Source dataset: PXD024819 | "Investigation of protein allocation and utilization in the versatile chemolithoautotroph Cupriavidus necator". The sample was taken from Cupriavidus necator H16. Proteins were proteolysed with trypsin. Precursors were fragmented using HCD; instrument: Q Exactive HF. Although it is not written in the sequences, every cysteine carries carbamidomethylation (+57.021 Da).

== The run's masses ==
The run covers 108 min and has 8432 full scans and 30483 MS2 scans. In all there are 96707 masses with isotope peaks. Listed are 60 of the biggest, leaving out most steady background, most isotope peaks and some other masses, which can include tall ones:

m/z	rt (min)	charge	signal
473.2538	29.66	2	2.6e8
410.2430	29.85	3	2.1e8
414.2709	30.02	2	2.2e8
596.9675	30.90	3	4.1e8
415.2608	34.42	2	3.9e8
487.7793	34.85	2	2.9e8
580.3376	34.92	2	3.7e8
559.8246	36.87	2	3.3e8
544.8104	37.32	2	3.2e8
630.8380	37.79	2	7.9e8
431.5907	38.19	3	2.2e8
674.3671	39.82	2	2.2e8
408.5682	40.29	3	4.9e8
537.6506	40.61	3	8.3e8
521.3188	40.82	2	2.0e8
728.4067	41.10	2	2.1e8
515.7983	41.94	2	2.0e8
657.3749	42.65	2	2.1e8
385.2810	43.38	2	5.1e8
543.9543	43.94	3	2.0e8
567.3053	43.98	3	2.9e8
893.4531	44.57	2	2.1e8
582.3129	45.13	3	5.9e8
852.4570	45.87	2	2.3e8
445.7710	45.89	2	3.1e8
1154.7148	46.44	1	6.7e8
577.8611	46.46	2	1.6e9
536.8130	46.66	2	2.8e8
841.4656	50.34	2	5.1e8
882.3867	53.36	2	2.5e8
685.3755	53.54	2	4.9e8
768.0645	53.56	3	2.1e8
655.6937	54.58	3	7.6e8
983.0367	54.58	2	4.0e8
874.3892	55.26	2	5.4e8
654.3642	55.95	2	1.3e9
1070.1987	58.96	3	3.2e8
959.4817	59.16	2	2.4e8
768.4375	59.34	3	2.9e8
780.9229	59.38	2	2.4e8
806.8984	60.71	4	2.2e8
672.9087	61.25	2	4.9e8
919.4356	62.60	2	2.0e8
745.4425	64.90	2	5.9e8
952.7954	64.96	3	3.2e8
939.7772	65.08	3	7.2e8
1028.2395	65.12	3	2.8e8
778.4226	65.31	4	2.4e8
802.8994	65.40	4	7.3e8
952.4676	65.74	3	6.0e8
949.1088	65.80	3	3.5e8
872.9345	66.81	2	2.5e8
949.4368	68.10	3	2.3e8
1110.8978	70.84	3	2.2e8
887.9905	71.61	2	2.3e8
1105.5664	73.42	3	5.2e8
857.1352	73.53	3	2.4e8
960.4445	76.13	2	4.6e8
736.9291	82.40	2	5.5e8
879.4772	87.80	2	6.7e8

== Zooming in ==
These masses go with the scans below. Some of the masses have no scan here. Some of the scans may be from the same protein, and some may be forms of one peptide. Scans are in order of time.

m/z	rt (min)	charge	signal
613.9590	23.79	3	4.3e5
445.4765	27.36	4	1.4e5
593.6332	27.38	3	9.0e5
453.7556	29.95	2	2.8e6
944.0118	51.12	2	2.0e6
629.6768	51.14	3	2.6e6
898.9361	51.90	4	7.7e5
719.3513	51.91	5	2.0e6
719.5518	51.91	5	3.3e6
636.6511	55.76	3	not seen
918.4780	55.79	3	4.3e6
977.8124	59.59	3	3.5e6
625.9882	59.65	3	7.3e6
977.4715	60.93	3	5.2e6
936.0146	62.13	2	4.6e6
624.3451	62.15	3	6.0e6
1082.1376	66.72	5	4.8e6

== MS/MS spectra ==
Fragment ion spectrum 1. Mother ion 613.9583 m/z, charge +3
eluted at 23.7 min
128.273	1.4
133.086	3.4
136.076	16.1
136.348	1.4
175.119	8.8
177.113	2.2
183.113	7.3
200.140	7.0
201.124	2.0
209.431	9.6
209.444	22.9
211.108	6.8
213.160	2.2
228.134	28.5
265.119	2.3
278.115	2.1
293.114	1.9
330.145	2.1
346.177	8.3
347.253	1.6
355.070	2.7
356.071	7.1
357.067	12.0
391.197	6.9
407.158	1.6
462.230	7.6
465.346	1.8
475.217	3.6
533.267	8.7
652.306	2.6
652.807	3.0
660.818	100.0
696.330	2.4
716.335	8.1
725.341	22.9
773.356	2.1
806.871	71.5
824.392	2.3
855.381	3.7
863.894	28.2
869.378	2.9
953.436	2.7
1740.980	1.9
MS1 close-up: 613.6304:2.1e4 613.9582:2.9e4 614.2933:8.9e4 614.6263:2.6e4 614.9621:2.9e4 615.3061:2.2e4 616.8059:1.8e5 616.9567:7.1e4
Assignment: LNYEPNREGAYAASER
ID confidence: 99%
Annotation:
136.076	Imm-Y
175.119	y1+
200.140	a2+
211.108	b2-NH3+
228.134	b2+
265.119	YE-CO internal
278.115	NY internal
293.114	YE internal
391.197	b3+
407.158	NYE internal
462.230	y4+
533.267	y5+
652.306	y12-NH3++
652.807	y12-NH3++ iso1
660.818	y12++
696.330	y6+
716.335	b13-H2O++
725.341	b13++
806.871	y14++
824.392	y8+
855.381	y15-NH3++
863.894	y15++
953.436	y9+

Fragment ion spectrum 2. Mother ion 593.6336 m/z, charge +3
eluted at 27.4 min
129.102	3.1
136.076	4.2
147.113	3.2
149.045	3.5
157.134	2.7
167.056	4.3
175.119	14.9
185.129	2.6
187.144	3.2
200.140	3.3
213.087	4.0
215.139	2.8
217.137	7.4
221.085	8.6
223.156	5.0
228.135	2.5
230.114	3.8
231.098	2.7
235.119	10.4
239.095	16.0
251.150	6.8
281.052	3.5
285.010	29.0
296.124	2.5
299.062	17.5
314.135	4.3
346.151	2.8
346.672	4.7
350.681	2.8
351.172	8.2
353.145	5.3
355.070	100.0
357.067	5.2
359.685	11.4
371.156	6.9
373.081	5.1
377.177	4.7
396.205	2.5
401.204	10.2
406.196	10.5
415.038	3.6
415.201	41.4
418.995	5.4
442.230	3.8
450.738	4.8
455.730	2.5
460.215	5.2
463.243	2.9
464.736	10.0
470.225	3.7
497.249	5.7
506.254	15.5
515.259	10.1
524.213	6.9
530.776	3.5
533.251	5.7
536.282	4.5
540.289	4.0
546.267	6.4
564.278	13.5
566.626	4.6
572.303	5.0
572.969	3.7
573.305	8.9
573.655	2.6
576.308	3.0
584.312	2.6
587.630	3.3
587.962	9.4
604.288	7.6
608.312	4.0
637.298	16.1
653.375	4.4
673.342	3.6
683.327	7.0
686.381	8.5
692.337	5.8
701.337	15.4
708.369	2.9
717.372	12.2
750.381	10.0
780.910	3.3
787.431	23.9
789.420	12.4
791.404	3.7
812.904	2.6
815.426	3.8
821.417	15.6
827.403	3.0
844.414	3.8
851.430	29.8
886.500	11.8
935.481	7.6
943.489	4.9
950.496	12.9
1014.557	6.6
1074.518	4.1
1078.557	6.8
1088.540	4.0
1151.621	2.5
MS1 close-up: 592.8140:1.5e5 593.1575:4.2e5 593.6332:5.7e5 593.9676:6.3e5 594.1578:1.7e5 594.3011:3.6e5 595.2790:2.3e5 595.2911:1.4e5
Assignment: HPESLHQVTILM[Oxidation]SDR
ID confidence: 99%
Annotation:
175.119	y1+
235.119	b2+
296.124	PES-H2O internal
314.135	PES internal
346.151	b3-H2O+
351.172	b6++
377.177	y3+
406.196	b7-H2O++
415.201	b7++
455.730	b8-H2O++
460.215	y4-CH4SO+
464.736	b8++
506.254	b9-H2O++
515.259	b9++
524.213	y4+
530.776	y9-H2O++
536.282	a5+
546.267	b5-H2O+
564.278	b5+
572.303	precursor-CH4SO+++
576.308	y10-CH4SO++
587.630	precursor-H2O+++
587.962	precursor-NH3+++
608.312	y10++
637.298	y5+
673.342	a6+
683.327	b6-H2O+
686.381	y6-CH4SO+
692.337	PESLHQ internal
701.337	b6+
708.369	y12++
750.381	y6+
787.431	y7-CH4SO+
789.420	y14-CH4SO++
812.904	y14-NH3++
821.417	y14++
851.430	y7+
886.500	y8-CH4SO+
950.496	y8+
1014.557	y9-CH4SO+
1078.557	y9+
1151.621	y10-CH4SO+

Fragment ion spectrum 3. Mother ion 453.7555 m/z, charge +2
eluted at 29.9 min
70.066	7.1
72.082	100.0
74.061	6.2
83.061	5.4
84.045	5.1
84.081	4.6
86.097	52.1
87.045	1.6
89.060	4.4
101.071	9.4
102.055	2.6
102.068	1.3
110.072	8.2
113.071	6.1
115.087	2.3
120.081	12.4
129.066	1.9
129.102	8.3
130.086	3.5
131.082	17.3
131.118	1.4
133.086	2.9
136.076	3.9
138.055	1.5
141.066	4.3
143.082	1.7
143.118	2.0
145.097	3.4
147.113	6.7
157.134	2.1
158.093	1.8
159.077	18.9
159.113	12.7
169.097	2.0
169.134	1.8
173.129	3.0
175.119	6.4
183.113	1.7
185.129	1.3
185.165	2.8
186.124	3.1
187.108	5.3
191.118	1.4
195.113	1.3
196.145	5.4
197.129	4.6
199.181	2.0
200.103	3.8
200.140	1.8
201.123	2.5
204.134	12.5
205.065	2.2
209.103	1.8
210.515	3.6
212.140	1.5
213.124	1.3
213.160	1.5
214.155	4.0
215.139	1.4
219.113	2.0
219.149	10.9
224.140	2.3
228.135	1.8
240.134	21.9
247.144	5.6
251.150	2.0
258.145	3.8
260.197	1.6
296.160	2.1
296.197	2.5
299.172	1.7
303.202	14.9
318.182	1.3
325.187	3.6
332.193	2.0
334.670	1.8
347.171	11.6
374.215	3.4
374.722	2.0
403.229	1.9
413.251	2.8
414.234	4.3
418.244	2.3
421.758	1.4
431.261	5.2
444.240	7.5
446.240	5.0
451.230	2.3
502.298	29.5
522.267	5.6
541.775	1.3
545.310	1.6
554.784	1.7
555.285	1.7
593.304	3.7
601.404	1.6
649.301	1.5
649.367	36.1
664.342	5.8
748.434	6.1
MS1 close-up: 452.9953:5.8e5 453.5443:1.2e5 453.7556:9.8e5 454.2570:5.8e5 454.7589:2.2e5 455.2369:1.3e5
Assignment: ASVFAQVGK
ID confidence: 99%
Annotation:
72.082	Imm-V
84.045	Imm-Q-NH3
84.081	Imm-K-NH3
101.071	Imm-Q
120.081	Imm-F
129.102	y1-H2O+
130.086	y1-NH3+
131.082	a2+
141.066	b2-H2O+
147.113	y1+
159.077	b2+
186.124	y2-H2O+
187.108	y2-NH3+
191.118	FA-CO internal
200.103	AQ internal
200.140	QV-CO internal
204.134	y2+
219.113	FA internal
219.149	VF-CO internal
228.135	QV internal
240.134	b3-H2O+
247.144	VF internal
258.145	b3+
299.172	AQV internal
303.202	y3+
318.182	VFA internal
325.187	y6++
347.171	FAQ internal
374.722	y7++
413.251	y4-H2O+
414.234	y4-NH3+
431.261	y4+
446.240	VFAQ internal
502.298	y5+
649.367	y6+
748.434	y7+

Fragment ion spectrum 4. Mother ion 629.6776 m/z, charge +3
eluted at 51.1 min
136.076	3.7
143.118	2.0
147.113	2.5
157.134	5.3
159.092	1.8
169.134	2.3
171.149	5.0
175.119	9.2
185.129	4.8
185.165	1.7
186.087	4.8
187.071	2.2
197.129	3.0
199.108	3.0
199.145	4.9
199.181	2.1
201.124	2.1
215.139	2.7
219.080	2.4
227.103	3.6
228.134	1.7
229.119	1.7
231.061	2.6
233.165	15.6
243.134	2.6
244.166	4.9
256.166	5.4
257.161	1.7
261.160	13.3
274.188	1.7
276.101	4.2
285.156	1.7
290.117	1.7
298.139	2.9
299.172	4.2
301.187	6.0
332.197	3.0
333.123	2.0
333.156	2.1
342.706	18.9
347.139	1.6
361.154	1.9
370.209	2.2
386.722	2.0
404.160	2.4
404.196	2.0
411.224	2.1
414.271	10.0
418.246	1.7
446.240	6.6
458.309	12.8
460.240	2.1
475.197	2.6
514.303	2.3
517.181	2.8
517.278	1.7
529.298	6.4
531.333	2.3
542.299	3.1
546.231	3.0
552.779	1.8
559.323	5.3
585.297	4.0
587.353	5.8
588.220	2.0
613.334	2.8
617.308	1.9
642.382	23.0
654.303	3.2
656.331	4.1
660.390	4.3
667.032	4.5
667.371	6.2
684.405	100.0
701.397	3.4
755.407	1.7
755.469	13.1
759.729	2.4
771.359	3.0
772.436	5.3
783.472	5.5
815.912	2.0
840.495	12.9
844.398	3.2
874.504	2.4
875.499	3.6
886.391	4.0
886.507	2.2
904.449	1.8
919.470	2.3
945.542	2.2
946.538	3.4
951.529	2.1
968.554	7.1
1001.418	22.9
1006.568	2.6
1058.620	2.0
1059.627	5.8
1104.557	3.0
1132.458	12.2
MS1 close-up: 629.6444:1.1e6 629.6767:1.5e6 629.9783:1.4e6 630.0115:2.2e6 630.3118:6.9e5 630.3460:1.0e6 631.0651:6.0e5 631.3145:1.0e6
Assignment: LFANIAAAM[Oxidation]QGVPEAIVR
ID confidence: 99%
Annotation:
157.134	IA-CO internal
169.134	VP-CO internal
175.119	y1+
185.129	IA internal
186.087	AN internal
197.129	VP internal
199.108	PE-CO internal
219.080	AM[Oxidation] internal
227.103	PE internal
228.134	NI internal
233.165	a2+
256.166	IAA internal
257.161	y2-NH3+
261.160	b2+
274.188	y2+
276.101	M[Oxidation]Q internal
285.156	QGV internal
290.117	AAM[Oxidation] internal
298.139	PEA internal
299.172	ANI internal
332.197	b3+
333.123	M[Oxidation]QG internal
333.156	FAN internal
342.706	y6++
347.139	AM[Oxidation]Q internal
361.154	AAAM[Oxidation] internal
370.209	ANIA internal
404.160	AM[Oxidation]QG internal
411.224	PEAI internal
418.246	a4+
446.240	b4+
458.309	y4+
531.333	a5+
542.299	b5-NH3+
559.323	b5+
585.297	y11-NH3++
587.353	y5+
613.334	b6-NH3+
667.371	y6-NH3+
684.405	y6+
701.397	b7+
755.407	b8-NH3+
772.436	b8+
783.472	y7+
840.495	y8+
919.470	b9+
951.529	y9-NH3+
968.554	y9+
1104.557	b11+
Probably mixed in: DVRDVADDDMILDIGPK [z=3] - y1+ 147.113, y2+ 244.166, y3+ 301.187, y4+ 414.271, y5+ 529.298, y6+ 642.382, y7+ 755.469, b7+ 771.359, b8+ 886.391, y8+ 886.507, b9+ 1001.418, b10+ 1132.458

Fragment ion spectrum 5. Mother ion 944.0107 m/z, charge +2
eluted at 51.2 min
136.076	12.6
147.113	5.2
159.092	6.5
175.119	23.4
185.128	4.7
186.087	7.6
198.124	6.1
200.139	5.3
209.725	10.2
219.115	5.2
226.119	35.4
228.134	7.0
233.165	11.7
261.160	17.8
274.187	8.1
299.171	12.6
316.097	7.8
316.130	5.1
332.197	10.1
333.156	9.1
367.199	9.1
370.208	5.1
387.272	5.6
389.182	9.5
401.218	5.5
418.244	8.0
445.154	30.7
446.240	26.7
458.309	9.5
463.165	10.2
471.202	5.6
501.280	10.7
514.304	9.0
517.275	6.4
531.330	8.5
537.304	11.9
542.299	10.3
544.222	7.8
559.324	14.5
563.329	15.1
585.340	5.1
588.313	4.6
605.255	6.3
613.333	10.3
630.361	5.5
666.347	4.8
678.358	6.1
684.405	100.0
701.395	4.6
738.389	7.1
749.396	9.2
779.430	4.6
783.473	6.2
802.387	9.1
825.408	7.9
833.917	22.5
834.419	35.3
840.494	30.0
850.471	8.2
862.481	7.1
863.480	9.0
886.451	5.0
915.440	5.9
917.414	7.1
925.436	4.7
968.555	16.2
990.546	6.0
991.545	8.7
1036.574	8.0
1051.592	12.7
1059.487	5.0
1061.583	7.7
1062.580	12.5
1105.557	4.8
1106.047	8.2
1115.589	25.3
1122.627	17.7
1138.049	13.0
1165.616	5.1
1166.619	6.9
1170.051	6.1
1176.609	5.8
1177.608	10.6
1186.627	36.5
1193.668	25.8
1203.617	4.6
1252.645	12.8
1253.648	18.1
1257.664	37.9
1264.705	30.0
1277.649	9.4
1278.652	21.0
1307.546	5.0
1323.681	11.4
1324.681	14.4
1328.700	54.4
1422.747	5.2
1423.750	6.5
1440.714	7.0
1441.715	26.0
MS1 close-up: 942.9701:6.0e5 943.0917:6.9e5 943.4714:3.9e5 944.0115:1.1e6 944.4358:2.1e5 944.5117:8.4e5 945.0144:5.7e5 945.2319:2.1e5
The same neutral mass as scan 4, in a different charge state and at about the same time. The peaks in common include that scan's b7+, y1+, y2+, y4+, y6+, y7+, y8+ and y9+.
Assignment: LFANIAAAM[Oxidation]QGVPEAIVR
ID confidence: 99%
Annotation:
175.119	y1+
233.165	a2+
261.160	b2+
274.187	y2+
299.171	ANI internal
332.197	b3+
333.156	FAN internal
370.208	ANIA internal
387.272	y3+
418.244	a4+
446.240	b4+
458.309	y4+
531.330	a5+
542.299	b5-NH3+
559.324	b5+
613.333	b6-NH3+
630.361	b6+
684.405	y6+
701.395	b7+
783.473	y7+
840.494	y8+
968.555	y9+
1051.592	y10-CH4SO+
1115.589	y10+
1122.627	y11-CH4SO+
1186.627	y11+
1193.668	y12-CH4SO+
1203.617	b12+
1257.664	y12+
1264.705	y13-CH4SO+
1328.700	y13+

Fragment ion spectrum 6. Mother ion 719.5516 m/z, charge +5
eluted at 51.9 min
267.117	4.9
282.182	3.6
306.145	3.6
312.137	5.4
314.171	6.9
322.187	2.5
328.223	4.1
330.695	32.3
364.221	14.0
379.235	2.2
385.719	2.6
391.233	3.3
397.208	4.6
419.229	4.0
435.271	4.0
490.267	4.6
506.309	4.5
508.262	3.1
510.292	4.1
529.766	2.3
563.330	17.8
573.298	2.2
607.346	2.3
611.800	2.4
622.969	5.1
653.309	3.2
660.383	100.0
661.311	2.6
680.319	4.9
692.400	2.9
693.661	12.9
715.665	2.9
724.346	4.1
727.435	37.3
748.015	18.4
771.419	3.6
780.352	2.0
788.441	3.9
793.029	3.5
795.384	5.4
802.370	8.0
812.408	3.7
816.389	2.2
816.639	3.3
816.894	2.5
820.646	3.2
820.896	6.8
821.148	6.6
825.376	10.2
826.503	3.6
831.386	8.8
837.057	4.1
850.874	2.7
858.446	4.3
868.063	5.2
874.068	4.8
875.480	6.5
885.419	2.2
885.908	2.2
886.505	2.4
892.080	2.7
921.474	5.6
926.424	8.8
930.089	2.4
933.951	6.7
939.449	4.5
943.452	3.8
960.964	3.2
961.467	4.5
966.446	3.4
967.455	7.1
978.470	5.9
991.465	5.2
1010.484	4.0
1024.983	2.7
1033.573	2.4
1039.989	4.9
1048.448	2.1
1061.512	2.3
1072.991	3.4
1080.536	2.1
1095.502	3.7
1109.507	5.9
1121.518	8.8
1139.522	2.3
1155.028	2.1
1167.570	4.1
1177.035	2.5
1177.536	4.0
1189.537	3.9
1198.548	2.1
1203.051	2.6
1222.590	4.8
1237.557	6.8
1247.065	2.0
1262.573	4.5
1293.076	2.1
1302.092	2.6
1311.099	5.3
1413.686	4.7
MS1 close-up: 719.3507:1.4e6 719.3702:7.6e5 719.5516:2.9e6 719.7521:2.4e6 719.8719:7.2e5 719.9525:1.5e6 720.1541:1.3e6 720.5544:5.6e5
Assignment: AIEPPLALDGAADHWDHRVDPDYYSQPGALFR as its M+1 isotope
ID confidence: 90%
Annotation:
282.182	PLA internal
314.171	b3+
322.187	y2+
330.695	y6++
379.235	PPLA internal
435.271	y3+
490.267	b5-H2O+
506.309	y4+
508.262	DHRV internal
510.292	PLALD internal
563.330	y5+
607.346	PPLALD internal
660.383	y6+
692.400	b7+
771.419	y7-NH3+
788.441	y7+
825.376	y20+++
858.446	y8-NH3+
875.480	y8+
930.089	y24+++
960.964	y16++
961.467	y16++ iso1
991.465	y26+++
1061.512	y28+++
1237.557	y20++
1413.686	y12+

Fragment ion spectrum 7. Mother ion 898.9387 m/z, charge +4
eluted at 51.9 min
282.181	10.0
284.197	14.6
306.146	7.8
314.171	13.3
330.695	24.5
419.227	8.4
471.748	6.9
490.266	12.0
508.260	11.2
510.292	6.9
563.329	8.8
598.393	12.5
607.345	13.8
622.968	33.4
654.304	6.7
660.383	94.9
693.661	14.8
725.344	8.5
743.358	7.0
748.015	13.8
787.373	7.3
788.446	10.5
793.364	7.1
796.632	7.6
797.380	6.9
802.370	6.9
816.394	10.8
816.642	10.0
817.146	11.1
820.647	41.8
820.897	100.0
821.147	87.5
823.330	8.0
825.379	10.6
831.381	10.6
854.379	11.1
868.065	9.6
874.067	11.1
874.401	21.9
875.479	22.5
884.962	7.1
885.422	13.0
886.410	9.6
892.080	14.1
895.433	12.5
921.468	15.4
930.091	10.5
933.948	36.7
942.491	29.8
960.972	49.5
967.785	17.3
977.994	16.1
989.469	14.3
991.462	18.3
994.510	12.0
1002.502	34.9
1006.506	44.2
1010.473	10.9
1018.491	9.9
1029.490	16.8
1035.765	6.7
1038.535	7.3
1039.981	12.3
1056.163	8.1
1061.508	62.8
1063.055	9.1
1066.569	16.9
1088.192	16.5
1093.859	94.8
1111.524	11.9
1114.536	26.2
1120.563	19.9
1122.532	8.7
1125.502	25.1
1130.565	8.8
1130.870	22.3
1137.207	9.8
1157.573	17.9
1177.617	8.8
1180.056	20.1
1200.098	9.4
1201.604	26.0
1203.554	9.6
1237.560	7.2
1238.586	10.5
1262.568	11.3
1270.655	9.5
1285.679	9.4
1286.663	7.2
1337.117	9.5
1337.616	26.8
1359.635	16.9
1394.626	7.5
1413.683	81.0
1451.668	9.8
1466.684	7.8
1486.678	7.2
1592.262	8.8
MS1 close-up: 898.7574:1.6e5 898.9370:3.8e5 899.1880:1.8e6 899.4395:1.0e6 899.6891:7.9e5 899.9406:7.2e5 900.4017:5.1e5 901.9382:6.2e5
Assignment: AIEPPLALDGAADHWDHRVDPDYYSQPGALFR
ID confidence: 99%
Annotation:
282.181	PLA internal
314.171	b3+
330.695	y6++
490.266	b5-H2O+
508.260	DHRV internal
510.292	PLALD internal
563.329	y5+
607.345	PPLALD internal
660.383	y6+
788.446	y7+
820.647	y29++++
820.897	y29++++ iso1
821.147	y29++++ iso2
825.379	y20+++
875.479	y8+
930.091	y24+++
960.972	y16++
967.785	y25+++
991.462	y26+++
1018.491	y17++
1038.535	y9+
1061.508	y28+++
1093.859	y29+++
1111.524	y18++
1180.056	y19++
1201.604	y10+
1237.560	y20++
1337.117	y23++
1337.616	y23++ iso1
1359.635	b24++
1394.626	y24++
1413.683	y12+
1486.678	y26++

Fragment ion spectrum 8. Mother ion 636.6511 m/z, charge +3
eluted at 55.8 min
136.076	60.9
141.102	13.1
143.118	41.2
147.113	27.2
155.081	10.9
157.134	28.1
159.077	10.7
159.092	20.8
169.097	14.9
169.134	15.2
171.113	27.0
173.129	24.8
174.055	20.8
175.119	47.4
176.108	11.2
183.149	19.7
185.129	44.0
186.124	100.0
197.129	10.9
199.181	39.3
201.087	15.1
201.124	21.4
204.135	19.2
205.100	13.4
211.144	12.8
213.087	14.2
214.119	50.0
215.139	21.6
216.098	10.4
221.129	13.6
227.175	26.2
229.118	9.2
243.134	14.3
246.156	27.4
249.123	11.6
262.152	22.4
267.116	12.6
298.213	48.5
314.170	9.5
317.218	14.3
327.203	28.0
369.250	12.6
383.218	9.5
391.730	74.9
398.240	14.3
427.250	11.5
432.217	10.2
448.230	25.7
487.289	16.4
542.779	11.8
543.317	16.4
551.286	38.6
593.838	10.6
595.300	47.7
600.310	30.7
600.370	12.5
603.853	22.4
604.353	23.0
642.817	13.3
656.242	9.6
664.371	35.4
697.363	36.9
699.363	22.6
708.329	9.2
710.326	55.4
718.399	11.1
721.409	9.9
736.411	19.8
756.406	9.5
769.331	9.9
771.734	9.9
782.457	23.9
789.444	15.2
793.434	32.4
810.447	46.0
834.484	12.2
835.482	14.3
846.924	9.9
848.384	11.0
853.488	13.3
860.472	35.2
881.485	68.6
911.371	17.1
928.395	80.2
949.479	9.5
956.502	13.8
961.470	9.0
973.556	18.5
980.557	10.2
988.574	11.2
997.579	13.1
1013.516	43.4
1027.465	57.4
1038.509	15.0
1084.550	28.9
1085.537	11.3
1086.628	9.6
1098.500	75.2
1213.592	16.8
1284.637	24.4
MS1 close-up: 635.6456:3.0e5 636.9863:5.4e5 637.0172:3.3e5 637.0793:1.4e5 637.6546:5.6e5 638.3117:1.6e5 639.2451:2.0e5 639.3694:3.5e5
Assignment: TNLRDPIAVW[Dioxidation]DFWSR
ID confidence: 90%
Annotation:
159.092	Imm-W
175.119	y1+
216.098	b2+
262.152	y2+
448.230	y3+
595.300	y4+
600.310	b5+
697.363	b6+
710.326	y5+
782.457	a7+
810.447	b7+
846.924	y13++
853.488	a8+
881.485	b8+
911.371	y6-NH3+
928.395	y6+
980.557	b9+
1027.465	y7+
1098.500	y8+

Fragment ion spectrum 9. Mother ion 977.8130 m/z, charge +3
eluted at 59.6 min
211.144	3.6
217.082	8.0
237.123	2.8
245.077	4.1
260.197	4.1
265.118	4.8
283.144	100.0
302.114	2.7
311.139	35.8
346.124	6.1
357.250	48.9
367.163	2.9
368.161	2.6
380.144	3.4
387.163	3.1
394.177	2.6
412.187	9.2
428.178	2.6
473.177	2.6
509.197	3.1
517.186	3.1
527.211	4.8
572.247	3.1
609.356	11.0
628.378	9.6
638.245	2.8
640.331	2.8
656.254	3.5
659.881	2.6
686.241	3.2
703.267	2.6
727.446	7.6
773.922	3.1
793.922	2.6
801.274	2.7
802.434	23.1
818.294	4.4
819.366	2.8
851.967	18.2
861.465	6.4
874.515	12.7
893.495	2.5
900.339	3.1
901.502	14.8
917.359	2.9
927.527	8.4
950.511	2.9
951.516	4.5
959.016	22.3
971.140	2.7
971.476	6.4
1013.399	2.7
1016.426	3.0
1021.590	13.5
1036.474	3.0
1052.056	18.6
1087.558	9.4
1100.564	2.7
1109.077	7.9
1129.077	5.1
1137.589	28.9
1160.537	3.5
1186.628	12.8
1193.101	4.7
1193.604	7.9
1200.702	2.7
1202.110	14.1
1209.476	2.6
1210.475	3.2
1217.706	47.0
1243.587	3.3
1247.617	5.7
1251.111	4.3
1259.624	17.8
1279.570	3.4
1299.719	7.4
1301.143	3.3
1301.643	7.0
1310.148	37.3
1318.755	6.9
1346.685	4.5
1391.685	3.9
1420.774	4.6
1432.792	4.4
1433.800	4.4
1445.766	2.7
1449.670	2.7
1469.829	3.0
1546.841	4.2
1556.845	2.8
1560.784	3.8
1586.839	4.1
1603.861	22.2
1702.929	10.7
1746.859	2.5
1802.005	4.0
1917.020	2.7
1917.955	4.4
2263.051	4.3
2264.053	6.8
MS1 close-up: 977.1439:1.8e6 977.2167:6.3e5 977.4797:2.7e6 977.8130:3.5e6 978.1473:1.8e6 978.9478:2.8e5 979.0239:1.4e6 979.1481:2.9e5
Assignment: FYTDEGNWDVVGNNTPVFFVRDPLK as its M+2 isotope
ID confidence: 99%
Annotation:
211.144	PL internal
217.082	TD internal
237.123	YT-CO internal
245.077	DE internal
260.197	y2+
265.118	YT internal
283.144	a2+
302.114	WD internal
311.139	b2+
346.124	TDE internal
357.250	y3+
380.144	YTD internal
387.163	GNNT internal
394.177	b3-H2O+
412.187	b3+
473.177	GNWD internal
527.211	b4+
609.356	y10++
628.378	y5+
638.245	b5-H2O+
656.254	b5+
659.881	y11++
727.446	y6+
773.922	y13++
793.922	y14-NH3++
802.434	y14++
851.967	y15++
874.515	y7+
901.502	y16++
950.511	y17-NH3++
959.016	y17++
971.140	precursor-H2O+++
971.476	precursor-NH3+++
1013.399	b8+
1021.590	y8+
1052.056	y18++
1100.564	y19-NH3++
1109.077	y19++
1129.077	y20-NH3++
1137.589	y20++
1193.101	y21-H2O++
1193.604	y21-NH3++
1202.110	y21++
1209.476	b10-H2O+
1210.475	b10-NH3+
1217.706	y10+
1251.111	y22-NH3++
1259.624	y22++
1301.143	y23-H2O++
1301.643	y23-NH3++
1310.148	y23++
1318.755	y11+
1391.685	y24++
1432.792	y12+
1433.800	y12+ iso1
1546.841	y13+
1586.839	y14-NH3+
1603.861	y14+
1702.929	y15+
1802.005	y16+
1917.020	y17+

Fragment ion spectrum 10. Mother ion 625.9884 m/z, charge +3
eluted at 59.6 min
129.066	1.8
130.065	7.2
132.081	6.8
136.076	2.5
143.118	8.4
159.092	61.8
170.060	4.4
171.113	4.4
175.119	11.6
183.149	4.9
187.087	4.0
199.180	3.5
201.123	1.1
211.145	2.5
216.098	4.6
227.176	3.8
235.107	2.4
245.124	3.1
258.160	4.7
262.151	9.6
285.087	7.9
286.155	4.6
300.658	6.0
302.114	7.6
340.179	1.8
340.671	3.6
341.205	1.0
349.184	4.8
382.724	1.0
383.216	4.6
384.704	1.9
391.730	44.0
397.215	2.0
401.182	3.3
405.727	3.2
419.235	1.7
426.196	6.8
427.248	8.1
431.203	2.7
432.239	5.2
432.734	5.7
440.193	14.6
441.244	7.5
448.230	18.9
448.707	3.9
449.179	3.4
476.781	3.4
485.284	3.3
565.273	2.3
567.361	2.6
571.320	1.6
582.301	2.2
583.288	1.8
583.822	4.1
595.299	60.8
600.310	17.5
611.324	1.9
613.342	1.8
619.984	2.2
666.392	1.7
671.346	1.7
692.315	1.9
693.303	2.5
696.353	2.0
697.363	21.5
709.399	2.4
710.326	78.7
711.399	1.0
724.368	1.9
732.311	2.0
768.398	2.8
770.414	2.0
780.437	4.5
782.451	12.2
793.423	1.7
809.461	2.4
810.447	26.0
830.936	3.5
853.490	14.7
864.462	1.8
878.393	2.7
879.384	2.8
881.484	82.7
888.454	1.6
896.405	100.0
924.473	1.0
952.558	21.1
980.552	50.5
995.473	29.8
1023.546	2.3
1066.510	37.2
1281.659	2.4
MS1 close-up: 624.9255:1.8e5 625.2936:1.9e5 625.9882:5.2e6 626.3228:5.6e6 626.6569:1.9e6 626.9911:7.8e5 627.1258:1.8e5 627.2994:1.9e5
Relative to scan 8, this peptide measures about 31.99 Da lighter. The peaks in common include scan 8's b7+, b8+, b9+, y1+, y2+, y3+, y4+ and y5+. Shifted by that mass, divided by the ion's charge: that scan's y6+ to 896.405, y7+ to 995.473, y8+ to 1066.510, y13++ to 830.936.
Assignment: TNLRDPIAVWDFWSR
ID confidence: 99%
Annotation:
143.118	AV-CO internal
159.092	Imm-W
171.113	AV internal
175.119	y1+
183.149	PI-CO internal
211.145	PI internal
216.098	b2+
245.124	y2-NH3+
258.160	VW-CO internal
262.151	y2+
286.155	VW internal
300.658	b5++
302.114	WD internal
340.179	b6-H2O++
340.671	b6-NH3++
349.184	b6++
397.215	b7-NH3++
401.182	VWD internal
405.727	b7++
431.203	y3-NH3+
432.239	b8-H2O++
432.734	b8-NH3++
440.193	y6-NH3++
441.244	b8++
448.230	y3+
448.707	y6++
449.179	WDF internal
485.284	b4+
582.301	b5-H2O+
583.288	b5-NH3+
583.822	b10++
595.299	y4+
600.310	b5+
619.984	precursor-H2O+++
692.315	y5-H2O+
693.303	y5-NH3+
697.363	b6+
710.326	y5+
782.451	a7+
793.423	b7-NH3+
810.447	b7+
830.936	y13++
853.490	a8+
864.462	b8-NH3+
878.393	y6-H2O+
879.384	y6-NH3+
881.484	b8+
896.405	y6+
952.558	a9+
980.552	b9+
995.473	y7+
1066.510	y8+
1281.659	b11+

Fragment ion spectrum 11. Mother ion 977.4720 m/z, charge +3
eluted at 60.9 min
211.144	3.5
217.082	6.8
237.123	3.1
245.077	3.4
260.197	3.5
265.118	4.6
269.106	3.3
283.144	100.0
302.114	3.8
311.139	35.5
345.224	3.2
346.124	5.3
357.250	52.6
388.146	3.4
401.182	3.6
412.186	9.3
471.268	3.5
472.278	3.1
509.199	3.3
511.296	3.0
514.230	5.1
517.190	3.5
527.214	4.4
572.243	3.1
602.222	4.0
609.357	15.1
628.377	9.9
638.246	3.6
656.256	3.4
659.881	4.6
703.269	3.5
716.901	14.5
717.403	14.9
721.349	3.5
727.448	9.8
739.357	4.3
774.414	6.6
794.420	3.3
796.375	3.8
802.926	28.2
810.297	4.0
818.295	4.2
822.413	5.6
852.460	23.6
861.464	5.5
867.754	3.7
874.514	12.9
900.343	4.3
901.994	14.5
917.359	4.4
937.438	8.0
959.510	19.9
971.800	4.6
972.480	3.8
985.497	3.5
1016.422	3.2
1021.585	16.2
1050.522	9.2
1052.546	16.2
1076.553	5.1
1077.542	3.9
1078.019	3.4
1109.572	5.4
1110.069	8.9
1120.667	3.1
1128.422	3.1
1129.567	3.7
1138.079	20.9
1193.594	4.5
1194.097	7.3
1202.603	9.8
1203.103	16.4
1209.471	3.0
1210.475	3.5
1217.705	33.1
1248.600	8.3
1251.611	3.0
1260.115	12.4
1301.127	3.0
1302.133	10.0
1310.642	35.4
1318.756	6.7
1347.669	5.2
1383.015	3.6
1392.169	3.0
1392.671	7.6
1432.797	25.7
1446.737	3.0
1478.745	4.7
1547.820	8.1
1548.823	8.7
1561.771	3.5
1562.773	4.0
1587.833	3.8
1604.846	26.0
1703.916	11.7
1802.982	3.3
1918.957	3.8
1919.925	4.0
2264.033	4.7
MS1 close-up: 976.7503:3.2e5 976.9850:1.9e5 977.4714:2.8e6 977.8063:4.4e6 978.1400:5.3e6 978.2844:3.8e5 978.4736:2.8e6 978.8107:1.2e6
Assignment: FYTDEGNWDVVGN[Deamidated]NTPVFFVRDPLK
ID confidence: 98%
Annotation:
211.144	PL internal
217.082	TD internal
237.123	YT-CO internal
245.077	DE internal
260.197	y2+
265.118	YT internal
283.144	a2+
302.114	WD internal
311.139	b2+
346.124	TDE internal
357.250	y3+
388.146	GN[Deamidated]NT internal
401.182	WDV internal
412.186	b3+
472.278	y4+
509.199	b4-H2O+
511.296	y8++
527.214	b4+
609.357	y10++
628.377	y5+
638.246	b5-H2O+
656.256	b5+
659.881	y11++
716.901	y12++
717.403	y12++ iso1
727.448	y6+
774.414	y13++
794.420	y14-NH3++
802.926	y14++
810.297	b7-NH3+
852.460	y15++
874.514	y7+
901.994	y16++
959.510	y17++
971.800	precursor-NH3+++
1021.585	y8+
1052.546	y18++
1109.572	y19++
1110.069	y19++ iso1
1128.422	b9+
1129.567	y20-NH3++
1138.079	y20++
1193.594	y21-H2O++
1194.097	y21-NH3++
1202.603	y21++
1203.103	y21++ iso1
1210.475	b10-NH3+
1217.705	y10+
1251.611	y22-NH3++
1260.115	y22++
1302.133	y23-NH3++
1310.642	y23++
1318.756	y11+
1392.169	y24++
1392.671	y24++ iso1
1432.797	y12+
1547.820	y13+
1548.823	y13+ iso1
1604.846	y14+
1703.916	y15+
1802.982	y16+

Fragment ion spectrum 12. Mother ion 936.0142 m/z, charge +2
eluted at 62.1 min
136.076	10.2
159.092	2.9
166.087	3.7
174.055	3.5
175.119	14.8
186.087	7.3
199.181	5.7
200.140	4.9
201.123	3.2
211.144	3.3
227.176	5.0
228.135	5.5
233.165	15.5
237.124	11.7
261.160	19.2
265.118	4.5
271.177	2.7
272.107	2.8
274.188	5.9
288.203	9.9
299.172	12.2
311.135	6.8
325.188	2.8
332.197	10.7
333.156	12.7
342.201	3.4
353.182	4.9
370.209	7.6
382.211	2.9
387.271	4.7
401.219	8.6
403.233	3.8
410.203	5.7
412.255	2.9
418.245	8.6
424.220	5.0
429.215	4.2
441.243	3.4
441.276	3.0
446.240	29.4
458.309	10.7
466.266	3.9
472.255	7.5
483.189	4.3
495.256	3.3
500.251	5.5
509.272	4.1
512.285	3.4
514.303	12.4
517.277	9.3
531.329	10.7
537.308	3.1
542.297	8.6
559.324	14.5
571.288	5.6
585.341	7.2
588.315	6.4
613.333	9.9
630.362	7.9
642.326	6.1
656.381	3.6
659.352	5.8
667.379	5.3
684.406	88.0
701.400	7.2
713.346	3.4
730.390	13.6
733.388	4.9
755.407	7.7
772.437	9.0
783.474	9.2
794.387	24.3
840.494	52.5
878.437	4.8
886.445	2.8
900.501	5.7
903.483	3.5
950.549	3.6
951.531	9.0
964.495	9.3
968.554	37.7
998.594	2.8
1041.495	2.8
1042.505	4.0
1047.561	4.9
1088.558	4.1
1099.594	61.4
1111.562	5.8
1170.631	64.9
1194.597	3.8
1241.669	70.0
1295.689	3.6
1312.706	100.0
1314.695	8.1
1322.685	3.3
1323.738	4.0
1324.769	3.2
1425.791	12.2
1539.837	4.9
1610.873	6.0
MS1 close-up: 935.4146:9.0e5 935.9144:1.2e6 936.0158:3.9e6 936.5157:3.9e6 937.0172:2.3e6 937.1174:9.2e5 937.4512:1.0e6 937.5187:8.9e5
Against scan 5, this peptide measures about 15.99 Da lighter. Recurring here: that scan's y1+, y2+, y3+, y4+, y6+, y7+, y8+ and y9+. Shifted by that mass: scan 5's y10+ to 1099.594, y11+ to 1170.631, y12+ to 1241.669, y13+ to 1312.706.
Assignment: LFANIAAAMQGVPEAIVR
ID confidence: 99%
Annotation:
175.119	y1+
186.087	AN internal
200.140	NI-CO internal
228.135	NI internal
233.165	a2+
261.160	b2+
274.188	y2+
299.172	ANI internal
332.197	b3+
333.156	FAN internal
370.209	ANIA internal
382.211	QGVP internal
387.271	y3+
418.245	a4+
429.215	b4-NH3+
446.240	b4+
458.309	y4+
531.329	a5+
542.297	b5-NH3+
559.324	b5+
613.333	b6-NH3+
630.362	b6+
667.379	y6-NH3+
684.406	y6+
701.400	b7+
755.407	b8-NH3+
772.437	b8+
783.474	y7+
840.494	y8+
886.445	b9-NH3+
903.483	b9+
950.549	y9-H2O+
951.531	y9-NH3+
968.554	y9+
1088.558	b11+
1099.594	y10+
1170.631	y11+
1241.669	y12+
1295.689	y13-NH3+
1312.706	y13+
1425.791	y14+
1539.837	y15+
1610.873	y16+

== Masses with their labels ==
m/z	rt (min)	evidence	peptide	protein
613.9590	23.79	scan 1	LNYEPNREGAYAASER	katE1
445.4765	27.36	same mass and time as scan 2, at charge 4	HPESLHQVTILM[Oxidation]SDR	katE1
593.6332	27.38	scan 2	HPESLHQVTILM[Oxidation]SDR	katE1
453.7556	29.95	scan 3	ASVFAQVGK	katE1
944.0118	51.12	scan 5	LFANIAAAM[Oxidation]QGVPEAIVR	katE1
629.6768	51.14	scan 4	LFANIAAAM[Oxidation]QGVPEAIVR	katE1
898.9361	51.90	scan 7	AIEPPLALDGAADHWDHRVDPDYYSQPGALFR	katE1
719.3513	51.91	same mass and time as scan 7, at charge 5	AIEPPLALDGAADHWDHRVDPDYYSQPGALFR	katE1
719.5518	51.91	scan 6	AIEPPLALDGAADHWDHRVDPDYYSQPGALFR as its M+1 isotope	katE1
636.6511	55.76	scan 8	TNLRDPIAVW[Dioxidation]DFWSR	katE1
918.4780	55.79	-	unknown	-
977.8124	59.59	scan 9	FYTDEGNWDVVGNNTPVFFVRDPLK as its M+2 isotope	katE1
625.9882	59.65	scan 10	TNLRDPIAVWDFWSR	katE1
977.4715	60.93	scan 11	FYTDEGNWDVVGN[Deamidated]NTPVFFVRDPLK	katE1
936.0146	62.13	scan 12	LFANIAAAMQGVPEAIVR	katE1
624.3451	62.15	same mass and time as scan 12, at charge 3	LFANIAAAMQGVPEAIVR	katE1
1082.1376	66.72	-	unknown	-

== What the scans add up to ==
- Scans 1, 2, 3, 4, 5, 6, 7, 8, 9, 10, 11 and 12: 7 peptides of Catalase (katE1, Q0K737). These scans cover residues 77-85, 116-140, 154-183, 382-429 and 439-456 of its 480 residues.